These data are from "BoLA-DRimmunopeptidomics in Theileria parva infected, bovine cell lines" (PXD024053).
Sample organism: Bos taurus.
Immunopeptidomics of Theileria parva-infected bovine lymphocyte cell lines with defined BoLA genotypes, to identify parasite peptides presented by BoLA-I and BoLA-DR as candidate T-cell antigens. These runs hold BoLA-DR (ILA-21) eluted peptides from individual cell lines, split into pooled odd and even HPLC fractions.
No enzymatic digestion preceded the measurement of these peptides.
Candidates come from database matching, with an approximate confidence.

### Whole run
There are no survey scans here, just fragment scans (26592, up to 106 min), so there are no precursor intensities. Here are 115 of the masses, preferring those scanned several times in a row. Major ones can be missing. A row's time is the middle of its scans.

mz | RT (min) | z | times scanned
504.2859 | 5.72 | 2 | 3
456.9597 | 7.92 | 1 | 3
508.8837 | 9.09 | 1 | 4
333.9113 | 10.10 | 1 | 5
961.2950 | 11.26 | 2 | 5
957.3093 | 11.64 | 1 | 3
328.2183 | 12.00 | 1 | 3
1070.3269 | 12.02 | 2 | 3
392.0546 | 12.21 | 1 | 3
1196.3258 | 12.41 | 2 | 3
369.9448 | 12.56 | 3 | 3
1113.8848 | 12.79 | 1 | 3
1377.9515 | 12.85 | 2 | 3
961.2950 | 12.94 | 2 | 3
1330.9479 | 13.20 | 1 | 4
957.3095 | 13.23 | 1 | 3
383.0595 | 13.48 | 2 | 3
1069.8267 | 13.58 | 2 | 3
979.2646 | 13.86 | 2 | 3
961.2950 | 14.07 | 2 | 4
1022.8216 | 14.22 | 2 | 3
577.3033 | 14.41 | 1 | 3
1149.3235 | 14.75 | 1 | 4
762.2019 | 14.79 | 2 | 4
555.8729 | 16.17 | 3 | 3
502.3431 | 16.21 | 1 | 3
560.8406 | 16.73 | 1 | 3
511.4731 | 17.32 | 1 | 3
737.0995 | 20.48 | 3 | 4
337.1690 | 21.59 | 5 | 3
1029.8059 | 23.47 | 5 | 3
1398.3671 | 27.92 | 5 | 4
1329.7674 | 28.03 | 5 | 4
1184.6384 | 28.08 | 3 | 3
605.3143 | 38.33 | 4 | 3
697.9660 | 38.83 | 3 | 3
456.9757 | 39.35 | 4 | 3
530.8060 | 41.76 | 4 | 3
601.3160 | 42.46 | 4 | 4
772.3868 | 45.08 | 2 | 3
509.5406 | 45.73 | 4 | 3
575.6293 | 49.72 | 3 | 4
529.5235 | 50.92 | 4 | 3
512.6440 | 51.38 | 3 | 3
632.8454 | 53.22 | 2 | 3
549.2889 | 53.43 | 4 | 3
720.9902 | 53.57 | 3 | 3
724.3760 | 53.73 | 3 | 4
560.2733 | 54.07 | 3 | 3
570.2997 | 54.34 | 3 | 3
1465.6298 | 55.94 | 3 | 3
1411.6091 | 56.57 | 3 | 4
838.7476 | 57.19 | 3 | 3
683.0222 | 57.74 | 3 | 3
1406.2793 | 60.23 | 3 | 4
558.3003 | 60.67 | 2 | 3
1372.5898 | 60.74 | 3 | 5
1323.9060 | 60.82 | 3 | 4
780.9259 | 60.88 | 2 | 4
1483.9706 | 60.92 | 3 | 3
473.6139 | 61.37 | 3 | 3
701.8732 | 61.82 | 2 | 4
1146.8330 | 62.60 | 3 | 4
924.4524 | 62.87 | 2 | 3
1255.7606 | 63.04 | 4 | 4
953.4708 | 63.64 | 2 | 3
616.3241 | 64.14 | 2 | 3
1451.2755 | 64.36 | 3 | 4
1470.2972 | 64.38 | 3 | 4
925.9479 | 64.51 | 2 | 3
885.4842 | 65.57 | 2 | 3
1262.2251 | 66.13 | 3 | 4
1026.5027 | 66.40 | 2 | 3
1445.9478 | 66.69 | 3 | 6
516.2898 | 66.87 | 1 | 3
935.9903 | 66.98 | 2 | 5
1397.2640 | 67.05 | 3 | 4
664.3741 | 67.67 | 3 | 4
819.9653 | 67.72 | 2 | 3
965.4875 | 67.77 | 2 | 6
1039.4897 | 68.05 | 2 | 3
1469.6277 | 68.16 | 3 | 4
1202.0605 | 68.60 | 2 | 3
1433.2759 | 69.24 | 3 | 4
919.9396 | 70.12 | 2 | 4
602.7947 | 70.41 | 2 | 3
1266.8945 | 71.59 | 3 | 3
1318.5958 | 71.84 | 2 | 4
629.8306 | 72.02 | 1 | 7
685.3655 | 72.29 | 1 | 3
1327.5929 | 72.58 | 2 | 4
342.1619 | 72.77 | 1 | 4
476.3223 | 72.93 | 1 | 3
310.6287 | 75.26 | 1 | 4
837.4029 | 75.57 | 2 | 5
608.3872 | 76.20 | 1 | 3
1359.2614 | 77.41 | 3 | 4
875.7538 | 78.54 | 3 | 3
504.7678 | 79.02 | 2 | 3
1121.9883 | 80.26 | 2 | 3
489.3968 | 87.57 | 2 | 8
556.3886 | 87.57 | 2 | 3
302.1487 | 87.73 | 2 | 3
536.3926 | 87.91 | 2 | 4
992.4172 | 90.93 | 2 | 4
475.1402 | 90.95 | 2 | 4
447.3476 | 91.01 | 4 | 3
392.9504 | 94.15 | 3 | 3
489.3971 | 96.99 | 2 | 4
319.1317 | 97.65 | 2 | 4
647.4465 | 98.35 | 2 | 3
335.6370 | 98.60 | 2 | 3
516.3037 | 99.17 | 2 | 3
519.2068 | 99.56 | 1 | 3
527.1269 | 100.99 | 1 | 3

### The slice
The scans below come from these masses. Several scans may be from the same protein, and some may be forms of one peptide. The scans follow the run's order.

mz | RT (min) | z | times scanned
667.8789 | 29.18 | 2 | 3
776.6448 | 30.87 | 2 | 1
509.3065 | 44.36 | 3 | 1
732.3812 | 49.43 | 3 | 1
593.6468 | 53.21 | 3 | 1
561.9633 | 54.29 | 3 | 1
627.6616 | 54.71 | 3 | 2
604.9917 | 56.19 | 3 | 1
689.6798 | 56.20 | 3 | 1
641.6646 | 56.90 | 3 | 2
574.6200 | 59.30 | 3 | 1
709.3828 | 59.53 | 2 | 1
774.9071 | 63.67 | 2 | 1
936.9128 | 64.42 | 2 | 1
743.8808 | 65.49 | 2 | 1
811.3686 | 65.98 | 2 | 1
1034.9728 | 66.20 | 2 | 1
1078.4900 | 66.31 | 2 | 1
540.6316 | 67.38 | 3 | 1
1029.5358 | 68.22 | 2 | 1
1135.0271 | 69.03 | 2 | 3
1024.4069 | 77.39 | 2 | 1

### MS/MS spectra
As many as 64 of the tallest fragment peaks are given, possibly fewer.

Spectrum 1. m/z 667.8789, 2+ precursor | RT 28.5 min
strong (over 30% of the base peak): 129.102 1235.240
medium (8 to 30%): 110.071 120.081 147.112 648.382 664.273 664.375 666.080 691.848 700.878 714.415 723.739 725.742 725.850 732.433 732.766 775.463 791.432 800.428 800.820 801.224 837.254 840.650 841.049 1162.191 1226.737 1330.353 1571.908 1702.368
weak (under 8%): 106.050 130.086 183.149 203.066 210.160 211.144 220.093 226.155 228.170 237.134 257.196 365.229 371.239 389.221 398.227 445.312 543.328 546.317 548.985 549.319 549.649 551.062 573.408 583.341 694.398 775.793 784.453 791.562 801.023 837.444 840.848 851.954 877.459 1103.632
What each peak is: -
Rank 1: no reliable match

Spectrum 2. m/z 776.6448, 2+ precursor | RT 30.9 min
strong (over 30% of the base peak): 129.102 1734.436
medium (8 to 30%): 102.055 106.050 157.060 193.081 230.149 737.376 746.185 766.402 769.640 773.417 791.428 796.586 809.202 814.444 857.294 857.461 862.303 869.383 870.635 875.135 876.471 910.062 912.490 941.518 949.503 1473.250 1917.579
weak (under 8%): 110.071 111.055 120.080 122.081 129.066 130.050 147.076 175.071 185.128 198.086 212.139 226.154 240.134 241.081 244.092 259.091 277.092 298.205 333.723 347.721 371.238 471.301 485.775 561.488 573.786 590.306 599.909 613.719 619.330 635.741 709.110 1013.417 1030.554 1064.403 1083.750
What each peak is: -
Rank 1: no peptide assigned

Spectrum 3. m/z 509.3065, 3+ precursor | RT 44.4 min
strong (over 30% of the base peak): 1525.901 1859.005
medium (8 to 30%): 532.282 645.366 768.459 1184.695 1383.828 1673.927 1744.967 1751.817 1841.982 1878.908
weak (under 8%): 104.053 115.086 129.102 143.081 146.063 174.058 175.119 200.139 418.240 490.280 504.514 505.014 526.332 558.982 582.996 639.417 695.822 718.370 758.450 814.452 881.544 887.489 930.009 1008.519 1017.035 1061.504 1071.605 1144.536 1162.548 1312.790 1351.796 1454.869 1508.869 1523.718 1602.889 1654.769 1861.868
What each peak is:
- 115.086: a2
- 143.081: b2
- 175.119: y1
- 418.240: y3
- 526.332: b6
- 532.282: y4
- 639.417: b7
- 645.366: y5
- 758.450: y6
- 768.459: b8
- 881.544: b9
- 887.489: y7
- 1071.605: y9
- 1184.695: y10
- 1312.790: y11
- 1351.796: b13
- 1383.828: y12
- 1454.869: y13
- 1525.901: p
Rank 1: AAAKLALEIINKDR (99%)
Source protein: Interferon-induced, double-stranded RNA-activated protein kinase (EIF2AK2, F6Q5B6)

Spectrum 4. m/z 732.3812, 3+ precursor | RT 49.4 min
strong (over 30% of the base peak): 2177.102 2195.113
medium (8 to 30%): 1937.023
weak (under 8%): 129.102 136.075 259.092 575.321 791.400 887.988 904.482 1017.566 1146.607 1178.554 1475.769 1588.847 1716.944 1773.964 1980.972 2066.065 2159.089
What each peak is:
- 129.102: y1-H2O
- 136.075: Imm-Y
- 259.092: b2
- 575.321: y5
- 791.400: y7
- 904.482: y8
- 1017.566: y9
- 1146.607: y10
- 1178.554: b10
- 1475.769: y13
- 1588.847: y14
- 1716.944: y15
- 1773.964: y16
- 1937.023: y17
- 2066.065: y18
- 2195.113: p
Rank 1: EEYGKIDTIEIITDRQSGK (99%)
Source protein: Heterogeneous nuclear ribonucleoproteins A2/B1 (HNRNPA2B1, Q2HJ60)

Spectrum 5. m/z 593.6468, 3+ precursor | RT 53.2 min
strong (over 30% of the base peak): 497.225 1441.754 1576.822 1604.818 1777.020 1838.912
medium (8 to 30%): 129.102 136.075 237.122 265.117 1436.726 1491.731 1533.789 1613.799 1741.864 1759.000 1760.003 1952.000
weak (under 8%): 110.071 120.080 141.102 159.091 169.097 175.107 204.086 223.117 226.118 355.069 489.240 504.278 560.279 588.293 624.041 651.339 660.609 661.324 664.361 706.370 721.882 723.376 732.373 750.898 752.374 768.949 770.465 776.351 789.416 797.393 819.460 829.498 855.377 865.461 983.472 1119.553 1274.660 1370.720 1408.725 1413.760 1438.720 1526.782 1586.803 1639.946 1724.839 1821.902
What each peak is: -
Rank 1: no peptide assigned
A peptide near this m/z would explain some peaks: TTVKFEIWDTAGQER [z=3] - y4 489.240, y5 560.279, y6 661.324, y7 776.351, b7 819.460

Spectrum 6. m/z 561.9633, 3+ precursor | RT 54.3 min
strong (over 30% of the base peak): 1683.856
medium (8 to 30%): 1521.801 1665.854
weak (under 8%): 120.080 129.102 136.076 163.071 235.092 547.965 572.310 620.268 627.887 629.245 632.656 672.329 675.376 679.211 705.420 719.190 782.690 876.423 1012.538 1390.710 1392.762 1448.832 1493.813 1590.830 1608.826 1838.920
What each peak is:
- 120.080: Imm-F
- 163.071: y2
- 672.329: b6
- 876.423: b8
- 1012.538: y9
- 1392.762: b12
- 1493.813: a13
- 1521.801: b13
- 1590.830: b14-H2O
- 1608.826: b14
- 1683.856: p
Rank 1: GERTLDGFKKFLESG (90%)
Source protein: Protein disulfide-isomerase (P4HB, P05307)

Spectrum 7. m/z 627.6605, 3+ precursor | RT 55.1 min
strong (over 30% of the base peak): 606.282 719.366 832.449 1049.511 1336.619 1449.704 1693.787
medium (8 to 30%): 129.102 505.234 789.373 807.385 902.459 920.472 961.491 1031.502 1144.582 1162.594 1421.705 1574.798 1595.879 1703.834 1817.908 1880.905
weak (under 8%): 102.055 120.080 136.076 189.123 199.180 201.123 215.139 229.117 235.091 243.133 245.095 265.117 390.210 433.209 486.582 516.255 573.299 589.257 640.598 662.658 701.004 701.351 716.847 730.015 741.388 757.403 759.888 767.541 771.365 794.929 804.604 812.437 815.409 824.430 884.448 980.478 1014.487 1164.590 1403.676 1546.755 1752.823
What each peak is:
- 102.055: a1
- 136.076: Imm-Y
- 201.123: internal-ID-CO
- 215.139: internal-TI
- 229.117: internal-ID
- 243.133: internal-IE
- 265.117: a2
- 390.210: y3
- 505.234: y4
- 516.255: b9-H2O++
- 573.299: b5-H2O
- 589.257: y5-NH3
- 606.282: y5
- 701.351: y6-H2O
- 719.366: y6
- 789.373: b7-H2O
- 794.929: y14++
- 807.385: b7
- 824.430: b14++
- 832.449: y7
- 902.459: b8-H2O
- 920.472: b8
- 961.491: y8
- 1031.502: b9-H2O
- 1049.511: b9
- 1144.582: b10-H2O
- 1162.594: b10
Rank 1: EYGKIDTIEIITDRQS (99%)
Source protein: Heterogeneous nuclear ribonucleoproteins A2/B1 (HNRNPA2B1, Q2HJ60)

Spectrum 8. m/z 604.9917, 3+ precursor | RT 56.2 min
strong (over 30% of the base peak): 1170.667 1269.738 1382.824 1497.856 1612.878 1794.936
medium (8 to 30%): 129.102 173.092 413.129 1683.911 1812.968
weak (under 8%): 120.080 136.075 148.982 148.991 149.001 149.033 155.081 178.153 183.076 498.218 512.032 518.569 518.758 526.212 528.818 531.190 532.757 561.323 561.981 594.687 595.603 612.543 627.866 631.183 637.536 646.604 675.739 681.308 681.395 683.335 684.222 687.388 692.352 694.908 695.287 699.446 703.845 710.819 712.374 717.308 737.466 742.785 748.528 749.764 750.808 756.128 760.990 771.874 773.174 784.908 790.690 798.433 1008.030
What each peak is:
- 155.081: internal-GP
- 173.092: a2
- 183.076: b2-H2O
- 413.129: b4-H2O
- 526.212: b5-H2O
- 528.818: y9++
- 798.433: y14-NH3++
- 1170.667: y10
- 1269.738: y11
- 1382.824: y12
- 1497.856: y13
- 1612.878: y14
- 1683.911: y15
Rank 1: EADDIVNWLKKRTGPA (90%)
Source protein: Protein disulfide-isomerase (P4HB, P05307)

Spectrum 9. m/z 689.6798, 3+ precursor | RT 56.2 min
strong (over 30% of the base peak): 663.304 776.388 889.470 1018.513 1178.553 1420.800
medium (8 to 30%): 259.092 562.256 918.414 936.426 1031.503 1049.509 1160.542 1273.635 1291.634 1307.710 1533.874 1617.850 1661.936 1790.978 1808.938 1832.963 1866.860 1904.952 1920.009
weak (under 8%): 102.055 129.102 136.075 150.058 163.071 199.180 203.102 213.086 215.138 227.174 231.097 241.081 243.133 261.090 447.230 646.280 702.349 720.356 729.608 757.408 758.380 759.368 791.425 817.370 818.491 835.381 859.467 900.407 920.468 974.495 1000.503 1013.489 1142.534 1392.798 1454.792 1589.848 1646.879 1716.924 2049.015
Relative to scan 4, the neutral mass is about 128.10 Da lighter. Recurring here: scan 4's b2 and b10. Shifted by that mass: scan 4's y7 to 663.304 (y6 here), y8 to 776.388 (y7 here), y9 to 889.470 (y8 here), y10 to 1018.513 (y9 here), y17 to 1808.938 (y16 here).
What each peak is:
- 102.055: a1
- 136.075: Imm-Y
- 163.071: y2
- 199.180: internal-II-CO
- 215.138: internal-TI
- 227.174: internal-II
- 231.097: a2
- 241.081: b2-H2O
- 243.133: internal-IE
- 259.092: b2
- 447.230: y4
- 562.256: y5
- 646.280: y6-NH3
- 663.304: y6
- 702.349: b6-H2O
- 720.356: b6
- 758.380: y7-H2O
- 759.368: y7-NH3
- 776.388: y7
- 817.370: b7-H2O
- 835.381: b7
- 889.470: y8
- 918.414: b8-H2O
- 936.426: b8
- 1000.503: y9-H2O
- 1018.513: y9
- 1031.503: b9-H2O
- 1049.509: b9
- 1160.542: b10-H2O
- 1178.553: b10
- 1273.635: b11-H2O
- 1291.634: b11
- 1808.938: y16
- 1904.952: b16
Rank 1: EEYGKIDTIEIITDRQSG (99%)
Source protein: Heterogeneous nuclear ribonucleoproteins A2/B1 (HNRNPA2B1, Q2HJ60)

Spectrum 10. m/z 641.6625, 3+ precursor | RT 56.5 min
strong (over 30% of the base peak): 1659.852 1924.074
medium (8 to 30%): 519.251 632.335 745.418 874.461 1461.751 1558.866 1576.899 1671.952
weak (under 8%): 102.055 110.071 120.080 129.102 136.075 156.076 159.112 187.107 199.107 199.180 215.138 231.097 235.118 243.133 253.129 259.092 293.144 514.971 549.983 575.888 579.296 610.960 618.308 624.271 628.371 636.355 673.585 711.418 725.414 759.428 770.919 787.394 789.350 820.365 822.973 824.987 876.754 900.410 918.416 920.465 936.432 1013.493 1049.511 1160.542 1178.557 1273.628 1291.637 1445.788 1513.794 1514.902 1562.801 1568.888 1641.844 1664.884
Compared with scan 9, this peptide measures about 144.05 Da lighter. Shared peaks include that scan's b2, b8, b9, b10 and b11. Moved by the same mass: that scan's y6 to 519.251 (y4 here), y7 to 632.335 (y5 here), y8 to 745.418 (y6 here), y9 to 874.461 (y7 here), y16 to 1664.884 (y14 here).
What each peak is:
- 102.055: a1
- 136.075: Imm-Y
- 231.097: a2
- 259.092: b2
- 519.251: y4
- 632.335: y5
- 745.418: y6
- 874.461: y7
- 918.416: b8-H2O
- 936.432: b8
- 1049.511: b9
- 1160.542: b10-H2O
- 1178.557: b10
- 1273.628: b11-H2O
- 1291.637: b11
- 1664.884: y14
Rank 1: EEYGKIDTIEIITDRQ (90%)
Source protein: Heterogeneous nuclear ribonucleoproteins A2/B1 (HNRNPA2B1, Q2HJ60)

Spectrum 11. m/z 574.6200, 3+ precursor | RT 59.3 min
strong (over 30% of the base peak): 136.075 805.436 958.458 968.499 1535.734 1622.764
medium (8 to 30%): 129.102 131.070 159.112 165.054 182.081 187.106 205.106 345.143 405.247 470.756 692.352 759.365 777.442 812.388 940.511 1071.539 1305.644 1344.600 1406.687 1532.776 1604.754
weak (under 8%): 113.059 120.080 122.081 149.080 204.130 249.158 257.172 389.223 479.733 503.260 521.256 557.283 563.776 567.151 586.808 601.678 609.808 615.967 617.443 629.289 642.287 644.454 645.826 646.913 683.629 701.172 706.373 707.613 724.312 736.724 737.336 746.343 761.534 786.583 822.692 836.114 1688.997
What each peak is:
- 120.080: Imm-F
- 159.112: a2
- 187.106: b2
- 479.733: y8++
- 503.260: y4
- 609.808: y10++
- 759.365: y13-H2O++
- 958.458: y8
- 1071.539: y9
- 1305.644: y11
- 1406.687: y12
- 1535.734: y13
- 1604.754: y14-H2O
- 1622.764: y14
Rank 1: VSETSFLPKDDHSFL (99%)
Source protein: MHC class II DQA2 (BoLA-DQA2, Q30264)

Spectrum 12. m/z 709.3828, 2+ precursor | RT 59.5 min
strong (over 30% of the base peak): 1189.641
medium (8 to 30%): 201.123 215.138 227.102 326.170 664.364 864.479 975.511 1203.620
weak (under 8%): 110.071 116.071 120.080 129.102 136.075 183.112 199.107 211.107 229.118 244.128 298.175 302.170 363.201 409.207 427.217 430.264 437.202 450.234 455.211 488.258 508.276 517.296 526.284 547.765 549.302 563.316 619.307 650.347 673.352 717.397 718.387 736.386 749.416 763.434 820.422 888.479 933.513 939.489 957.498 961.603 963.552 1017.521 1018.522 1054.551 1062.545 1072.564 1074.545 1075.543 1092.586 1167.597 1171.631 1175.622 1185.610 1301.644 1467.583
What each peak is:
- 120.080: Imm-F
- 199.107: internal-PE-CO
- 201.123: a2
- 211.107: b2-H2O
- 215.138: y2
- 227.102: internal-PE
- 229.118: b2
- 298.175: a3
- 302.170: y3
- 326.170: b3
- 363.201: internal-FSK
- 427.217: a4
- 430.264: y4
- 437.202: b4-H2O
- 450.234: internal-FSKS
- 455.211: b4
- 517.296: y5
- 526.284: internal-PEVTV
- 664.364: y6
- 673.352: internal-PEVTVF
- 736.386: b7-H2O
- 763.434: y7
- 864.479: y8
- 963.552: y9
- 1092.586: y10
- 1171.631: y11-H2O
- 1175.622: a11
- 1185.610: b11-H2O
- 1189.641: y11
- 1203.620: b11
Rank 1: EVPEVTVFSKSPV (99%)
Source protein: MHC class II DQA2 (BoLA-DQA2, Q30264)

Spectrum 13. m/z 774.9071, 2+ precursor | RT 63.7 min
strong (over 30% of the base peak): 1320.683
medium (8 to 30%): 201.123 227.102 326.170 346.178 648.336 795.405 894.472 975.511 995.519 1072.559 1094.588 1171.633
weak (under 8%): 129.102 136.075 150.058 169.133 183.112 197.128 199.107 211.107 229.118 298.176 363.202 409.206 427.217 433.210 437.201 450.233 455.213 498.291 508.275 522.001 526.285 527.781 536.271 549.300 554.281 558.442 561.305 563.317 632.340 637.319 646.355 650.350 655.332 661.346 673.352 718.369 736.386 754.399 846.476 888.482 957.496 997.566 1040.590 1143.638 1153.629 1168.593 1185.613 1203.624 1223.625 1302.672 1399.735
Relative to scan 12, this peptide measures about 131.05 Da heavier. The peaks in common include that scan's b2, b3, b4 and b11. Moved by the same mass: that scan's y2 to 346.178 (y3 here), y3 to 433.210 (y4 here), y4 to 561.305 (y5 here), y5 to 648.336 (y6 here), y6 to 795.405 (y7 here).
What each peak is:
- 150.058: y1
- 169.133: internal-VP-CO
- 197.128: internal-VP
- 199.107: internal-PE-CO
- 201.123: a2
- 211.107: b2-H2O
- 227.102: internal-PE
- 229.118: b2
- 298.176: a3
- 326.170: b3
- 346.178: y3
- 363.202: internal-FSK
- 427.217: a4
- 433.210: y4
- 437.201: b4-H2O
- 450.233: internal-FSKS
- 455.213: b4
- 526.285: a5
- 536.271: b5-H2O
- 554.281: b5
- 561.305: y5
- 637.319: b6-H2O
- 648.336: y6
- 655.332: b6
- 673.352: internal-PEVTVF
- 736.386: b7-H2O
- 754.399: b7
- 795.405: y7
- 894.472: y8
- 995.519: y9
- 1094.588: y10
- 1185.613: b11-H2O
- 1203.624: b11
- 1223.625: y11
- 1302.672: y12-H2O
- 1320.683: y12
- 1399.735: b13
Rank 1: EVPEVTVFSKSPVM (99%)
Source protein: MHC class II DQA2 (BoLA-DQA2, Q30264)

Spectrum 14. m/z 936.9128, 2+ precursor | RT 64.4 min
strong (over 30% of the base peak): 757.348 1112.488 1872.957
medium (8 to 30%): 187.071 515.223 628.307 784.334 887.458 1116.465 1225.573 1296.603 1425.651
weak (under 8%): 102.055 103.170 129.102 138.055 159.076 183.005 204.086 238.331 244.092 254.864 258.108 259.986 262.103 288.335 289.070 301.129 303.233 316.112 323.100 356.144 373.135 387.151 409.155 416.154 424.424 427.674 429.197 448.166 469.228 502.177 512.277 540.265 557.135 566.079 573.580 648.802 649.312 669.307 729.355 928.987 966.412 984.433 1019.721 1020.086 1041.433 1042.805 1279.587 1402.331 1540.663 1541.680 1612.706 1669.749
What each peak is:
- 102.055: Imm-E
- 187.071: y2-H2O
- 244.092: y3-H2O
- 258.108: internal-AGE
- 262.103: y3
- 301.129: b2
- 316.112: internal-AED
- 356.144: internal-EPE
- 373.135: internal-EDAG
- 387.151: internal-AEDA
- 416.154: b3
- 429.197: internal-LAED
- 448.166: y5
- 469.228: internal-LEPE
- 515.223: b4
- 540.265: internal-PEELA
- 628.307: b5
- 648.802: b11++
- 669.307: internal-PEELAE
- 729.355: a6
- 757.348: b6
- 1112.488: b9
- 1116.465: y11
- 1225.573: b10
- 1296.603: b11
- 1425.651: b12
- 1540.663: b13
Rank 1: HYDVLEPEELAEDAGEG (99%)
Source protein: Poly [ADP-ribose] polymerase (PARP10, F1MRP9)

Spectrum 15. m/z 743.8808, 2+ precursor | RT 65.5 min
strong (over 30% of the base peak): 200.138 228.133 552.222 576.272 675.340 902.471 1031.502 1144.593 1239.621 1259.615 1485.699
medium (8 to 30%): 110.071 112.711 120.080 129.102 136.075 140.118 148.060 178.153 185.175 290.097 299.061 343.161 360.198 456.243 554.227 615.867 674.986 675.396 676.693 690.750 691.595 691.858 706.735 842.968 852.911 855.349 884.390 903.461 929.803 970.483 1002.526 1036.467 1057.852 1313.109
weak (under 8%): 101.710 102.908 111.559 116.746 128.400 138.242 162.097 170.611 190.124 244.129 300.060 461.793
What each peak is:
- 200.138: a2
- 228.133: b2
- 343.161: b3
- 360.198: y3
- 456.243: b4
- 576.272: y5
- 675.340: y6
- 902.471: y8
- 1031.502: y9
- 1144.593: y10
- 1259.615: y11
Rank 1: NLDLENLVTDANR (99%)
Source protein: Coatomer subunit gamma-1 (COPG1, P53620)

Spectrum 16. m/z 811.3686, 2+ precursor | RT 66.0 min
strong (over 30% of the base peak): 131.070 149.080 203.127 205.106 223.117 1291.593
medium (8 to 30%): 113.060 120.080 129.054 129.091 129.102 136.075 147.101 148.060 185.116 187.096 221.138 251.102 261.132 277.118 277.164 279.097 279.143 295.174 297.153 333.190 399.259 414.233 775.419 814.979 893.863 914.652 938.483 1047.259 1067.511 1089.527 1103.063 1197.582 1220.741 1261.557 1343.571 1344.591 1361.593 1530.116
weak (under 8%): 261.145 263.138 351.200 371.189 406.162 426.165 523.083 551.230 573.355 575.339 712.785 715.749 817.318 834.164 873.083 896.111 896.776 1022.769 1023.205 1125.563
What each peak is:
- 120.080: Imm-F
- 136.075: Imm-Y
- 148.060: y1
- 251.102: a2
- 261.145: y2
- 279.097: b2
- 426.165: b3
- 775.419: y7
- 938.483: y8
- 1067.511: y9
- 1343.571: b11-H2O
- 1361.593: b11
Rank 1: DYFEEYGKIDTIE (99%)
Source protein: Heterogeneous nuclear ribonucleoproteins A2/B1 (HNRNPA2B1, Q2HJ60)

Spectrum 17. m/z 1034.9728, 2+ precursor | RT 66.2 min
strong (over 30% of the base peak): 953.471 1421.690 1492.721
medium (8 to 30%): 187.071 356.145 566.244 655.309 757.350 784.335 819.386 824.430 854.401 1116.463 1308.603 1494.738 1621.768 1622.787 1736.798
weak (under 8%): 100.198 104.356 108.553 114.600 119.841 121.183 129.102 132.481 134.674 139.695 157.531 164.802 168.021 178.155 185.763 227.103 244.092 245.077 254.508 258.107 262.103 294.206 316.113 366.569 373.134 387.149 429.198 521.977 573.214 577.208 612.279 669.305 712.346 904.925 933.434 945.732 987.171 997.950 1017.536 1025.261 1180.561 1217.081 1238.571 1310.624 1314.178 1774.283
Against scan 14, the neutral mass is about 196.12 Da heavier. Shared peaks include scan 14's y3 and y11. Moved by the same mass: scan 14's b3 to 612.279 (b5 here), b5 to 824.430 (b7 here), b6 to 953.471 (b8 here), b9 to 1308.603 (b11 here), b10 to 1421.690 (b12 here).
What each peak is:
- 187.071: y2-H2O
- 227.103: internal-EP
- 244.092: y3-H2O
- 245.077: internal-ED
- 258.107: internal-AGE
- 262.103: y3
- 316.113: internal-AED
- 356.145: internal-EPE
- 373.134: internal-EDAG
- 387.149: internal-AEDA
- 429.198: internal-LAED
- 577.208: y6
- 612.279: b5
- 669.305: internal-PEELAE
- 824.430: b7
- 953.471: b8
- 1116.463: y11
- 1308.603: b11
- 1421.690: b12
- 1492.721: b13
- 1621.768: b14
- 1736.798: b15
Rank 1: VPHYDVLEPEELAEDAGEG (99%)
Source protein: Poly [ADP-ribose] polymerase (PARP10, F1MRP9)

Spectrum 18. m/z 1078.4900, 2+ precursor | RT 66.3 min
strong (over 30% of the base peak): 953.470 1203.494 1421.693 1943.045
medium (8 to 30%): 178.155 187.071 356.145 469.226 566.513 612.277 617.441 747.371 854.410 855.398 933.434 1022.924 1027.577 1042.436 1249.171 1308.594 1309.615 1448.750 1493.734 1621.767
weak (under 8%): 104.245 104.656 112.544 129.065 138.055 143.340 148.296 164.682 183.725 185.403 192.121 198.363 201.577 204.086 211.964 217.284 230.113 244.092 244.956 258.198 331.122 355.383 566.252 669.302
Relative to scan 17, this peptide measures about 87.03 Da heavier. Shared peaks include that scan's b5, b8, b11, b12 and b14. Moved by the same mass: scan 17's y11 to 1203.494 (y12 here).
What each peak is:
- 244.092: internal-DAG
- 331.122: y4-H2O
- 356.145: internal-EPE
- 469.226: internal-LEPE
- 612.277: b5
- 669.302: internal-PEELAE
- 953.470: b8
- 1203.494: y12
- 1308.594: b11
- 1421.693: b12
- 1621.767: b14
Rank 1: VPHYDVLEPEELAEDAGEGS (90%)
Source protein: Poly [ADP-ribose] polymerase (PARP10, F1MRP9)

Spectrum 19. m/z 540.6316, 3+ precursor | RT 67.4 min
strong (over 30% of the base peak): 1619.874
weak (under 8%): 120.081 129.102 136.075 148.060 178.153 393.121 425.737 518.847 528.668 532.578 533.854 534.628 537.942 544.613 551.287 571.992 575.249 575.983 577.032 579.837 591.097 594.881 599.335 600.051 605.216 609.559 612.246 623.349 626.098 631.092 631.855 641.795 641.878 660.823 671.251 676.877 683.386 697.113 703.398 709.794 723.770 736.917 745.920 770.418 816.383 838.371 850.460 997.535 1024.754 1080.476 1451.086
What each peak is:
- 120.081: Imm-F
- 148.060: y1
- 425.737: y7++
- 534.628: p-H2O+++
- 623.349: b5
- 676.877: y11++
- 703.398: y6
- 736.917: b12++
- 745.920: y12-H2O++
- 770.418: b6
- 850.460: y7
- 997.535: y8
- 1619.874: p
Rank 1: (-17.03)-QRILEFFGLKKEE (90%)
Source protein: Protein disulfide-isomerase (P4HB, P05307)

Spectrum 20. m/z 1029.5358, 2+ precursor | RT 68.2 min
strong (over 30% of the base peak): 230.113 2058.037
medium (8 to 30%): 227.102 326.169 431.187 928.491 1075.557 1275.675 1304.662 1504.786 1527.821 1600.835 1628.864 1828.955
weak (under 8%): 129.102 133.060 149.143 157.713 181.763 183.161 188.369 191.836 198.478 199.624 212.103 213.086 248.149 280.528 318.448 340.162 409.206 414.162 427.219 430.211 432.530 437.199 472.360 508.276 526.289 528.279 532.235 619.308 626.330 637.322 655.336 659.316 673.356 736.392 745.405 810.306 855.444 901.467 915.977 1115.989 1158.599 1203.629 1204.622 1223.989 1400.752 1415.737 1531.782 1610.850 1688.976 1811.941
Against scan 13, the neutral mass is about 509.26 Da heavier. Recurring here: that scan's b3, b6 and b11. Moved by the same mass: that scan's y1 to 659.316 (y6 here), y3 to 855.444 (y8 here), y7 to 1304.662 (y12 here), y9 to 1504.786 (y14 here).
What each peak is:
- 133.060: y1
- 212.103: y2-H2O
- 213.086: y2-NH3
- 227.102: internal-PE
- 230.113: y2
- 326.169: b3
- 340.162: y3-H2O
- 427.219: internal-PEVT
- 430.211: internal-MLGQ
- 437.199: b4-H2O
- 526.289: internal-PEVTV
- 528.279: y5
- 626.330: internal-PVMLGQ
- 637.322: b6-H2O
- 655.336: b6
- 659.316: y6
- 673.356: internal-PEVTVF
- 736.392: b7-H2O
- 855.444: y8
- 901.467: b8
- 1203.629: b11
- 1204.622: b11 isotope
- 1304.662: y12
- 1504.786: y14
- 1811.941: b17-NH3
- 1828.955: b17
Rank 1: EVPEVTVFSKSPVMLGQPN (99%)
Source protein: MHC class II DQA2 (BoLA-DQA2, Q30264)

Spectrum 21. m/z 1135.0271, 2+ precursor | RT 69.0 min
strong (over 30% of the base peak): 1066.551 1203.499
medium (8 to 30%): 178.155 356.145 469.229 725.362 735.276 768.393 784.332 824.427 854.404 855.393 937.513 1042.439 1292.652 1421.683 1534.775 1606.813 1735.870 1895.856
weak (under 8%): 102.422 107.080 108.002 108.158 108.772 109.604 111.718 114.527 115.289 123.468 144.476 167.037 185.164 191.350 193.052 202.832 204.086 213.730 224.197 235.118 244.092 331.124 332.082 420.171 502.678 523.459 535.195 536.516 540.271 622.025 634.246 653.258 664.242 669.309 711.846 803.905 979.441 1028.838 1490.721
Relative to scan 18, this peptide measures about 113.07 Da heavier. Recurring here: scan 18's y12. Moved by the same mass: scan 18's b5 to 725.362 (b6 here), b8 to 1066.551 (b9 here), b11 to 1421.683 (b12 here), b12 to 1534.775 (b13 here).
What each peak is:
- 185.164: a2
- 235.118: internal-PH
- 244.092: internal-DAG
- 331.124: y4-H2O
- 356.145: internal-EPE
- 420.171: y5
- 469.229: internal-LEPE
- 535.195: y6
- 664.242: y7
- 669.309: internal-PEELAE
- 725.362: b6
- 735.276: y8
- 824.427: b7
- 937.513: b8
- 1066.551: b9
- 1203.499: y12
- 1292.652: b11
- 1421.683: b12
- 1534.775: b13
Rank 1: LVPHYDVLEPEELAEDAGEGS (99%)
Source protein: Poly [ADP-ribose] polymerase (PARP10, F1MRP9)

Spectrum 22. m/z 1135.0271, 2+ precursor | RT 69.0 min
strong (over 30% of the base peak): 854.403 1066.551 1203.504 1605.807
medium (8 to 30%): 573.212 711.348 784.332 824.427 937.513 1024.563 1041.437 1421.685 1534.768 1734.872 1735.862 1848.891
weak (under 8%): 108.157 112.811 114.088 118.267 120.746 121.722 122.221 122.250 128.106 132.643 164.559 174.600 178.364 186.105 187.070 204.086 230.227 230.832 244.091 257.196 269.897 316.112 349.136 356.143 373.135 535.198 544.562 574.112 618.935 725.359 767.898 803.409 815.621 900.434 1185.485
Same precursor as scan 21 and at about the same time. Recurring here: that scan's b6, b7, b8, b9, b12, b13, y6 and y12.
What each peak is:
- 187.070: internal-DA
- 244.091: internal-DAG
- 316.112: internal-AED
- 349.136: y4
- 356.143: internal-EPE
- 373.135: internal-EDAG
- 535.198: y6
- 711.348: b12++
- 725.359: b6
- 767.898: b13++
- 803.409: b14++
- 824.427: b7
- 937.513: b8
- 1066.551: b9
- 1185.485: y12-H2O
- 1203.504: y12
- 1421.685: b12
- 1534.768: b13
- 1605.807: b14
- 1734.872: b15
- 1735.862: b15 isotope
Rank 1: LVPHYDVLEPEELAEDAGEGS (90%)
Source protein: Poly [ADP-ribose] polymerase (PARP10, F1MRP9)

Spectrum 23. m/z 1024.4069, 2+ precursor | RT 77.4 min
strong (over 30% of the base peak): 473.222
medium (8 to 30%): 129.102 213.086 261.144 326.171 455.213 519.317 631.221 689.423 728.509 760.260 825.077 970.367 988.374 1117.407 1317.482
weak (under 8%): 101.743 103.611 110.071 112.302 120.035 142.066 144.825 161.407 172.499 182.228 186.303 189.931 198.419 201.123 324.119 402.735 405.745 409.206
What each peak is:
- 213.086: internal-PD
- 261.144: y2
- 326.171: internal-PDL
- 455.213: y4-H2O
- 473.222: y4
- 631.221: b6
- 760.260: b7
- 970.367: b9-H2O
- 988.374: b9
- 1117.407: b10
- 1317.482: b12
Rank 1: GDDDDLEDLEEAEEPDLE (90%)
Source protein: Protein disulfide-isomerase (P4HB, P05307)

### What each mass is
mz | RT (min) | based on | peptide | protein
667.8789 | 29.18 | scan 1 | unlabelled | -
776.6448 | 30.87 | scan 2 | unlabelled | -
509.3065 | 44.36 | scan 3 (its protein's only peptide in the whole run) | AAAKLALEIINKDR | EIF2AK2 (rests on one peptide)
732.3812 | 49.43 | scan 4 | EEYGKIDTIEIITDRQSGK | HNRNPA2B1
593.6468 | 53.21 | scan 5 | unlabelled | -
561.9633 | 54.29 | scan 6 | GERTLDGFKKFLESG | P4HB
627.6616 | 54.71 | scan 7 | EYGKIDTIEIITDRQS | HNRNPA2B1
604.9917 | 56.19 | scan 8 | EADDIVNWLKKRTGPA | P4HB
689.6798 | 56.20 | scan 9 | EEYGKIDTIEIITDRQSG | HNRNPA2B1
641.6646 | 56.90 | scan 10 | EEYGKIDTIEIITDRQ | HNRNPA2B1
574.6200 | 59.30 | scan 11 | VSETSFLPKDDHSFL | BoLA-DQA2
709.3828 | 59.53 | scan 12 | EVPEVTVFSKSPV | BoLA-DQA2
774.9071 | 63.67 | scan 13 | EVPEVTVFSKSPVM | BoLA-DQA2
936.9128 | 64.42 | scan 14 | HYDVLEPEELAEDAGEG | PARP10
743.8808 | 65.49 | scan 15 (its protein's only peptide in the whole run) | NLDLENLVTDANR | COPG1 (rests on one peptide)
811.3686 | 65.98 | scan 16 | DYFEEYGKIDTIE | HNRNPA2B1
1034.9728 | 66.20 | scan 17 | VPHYDVLEPEELAEDAGEG | PARP10
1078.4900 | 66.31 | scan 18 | VPHYDVLEPEELAEDAGEGS | PARP10
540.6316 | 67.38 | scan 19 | (-17.03)-QRILEFFGLKKEE | P4HB
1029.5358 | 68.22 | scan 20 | EVPEVTVFSKSPVMLGQPN | BoLA-DQA2
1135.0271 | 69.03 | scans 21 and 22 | LVPHYDVLEPEELAEDAGEGS | PARP10
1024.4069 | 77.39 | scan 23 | GDDDDLEDLEEAEEPDLE | P4HB

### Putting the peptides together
- Scans 4, 7, 9, 10 and 16: 5 peptides of Heterogeneous nuclear ribonucleoproteins A2/B1 (HNRNPA2B1, Q2HJ60). These scans cover residues 118-139 of its 341 residues.
- Scans 6, 8, 19 and 23: 4 peptides of Protein disulfide-isomerase (P4HB, P05307). These scans cover residues 123-138, 301-313, 461-475 and 481-498 of its 510 residues.
- Scans 11, 12, 13 and 20: 4 peptides of MHC class II DQA2 (BoLA-DQA2, Q30264). These scans cover residues 112-130 and 159-173 of its 269 residues.
- Scans 14, 17, 18, 21 and 22: 4 peptides of Poly [ADP-ribose] polymerase (PARP10, F1MRP9). These scans cover residues 242-262 of its 957 residues.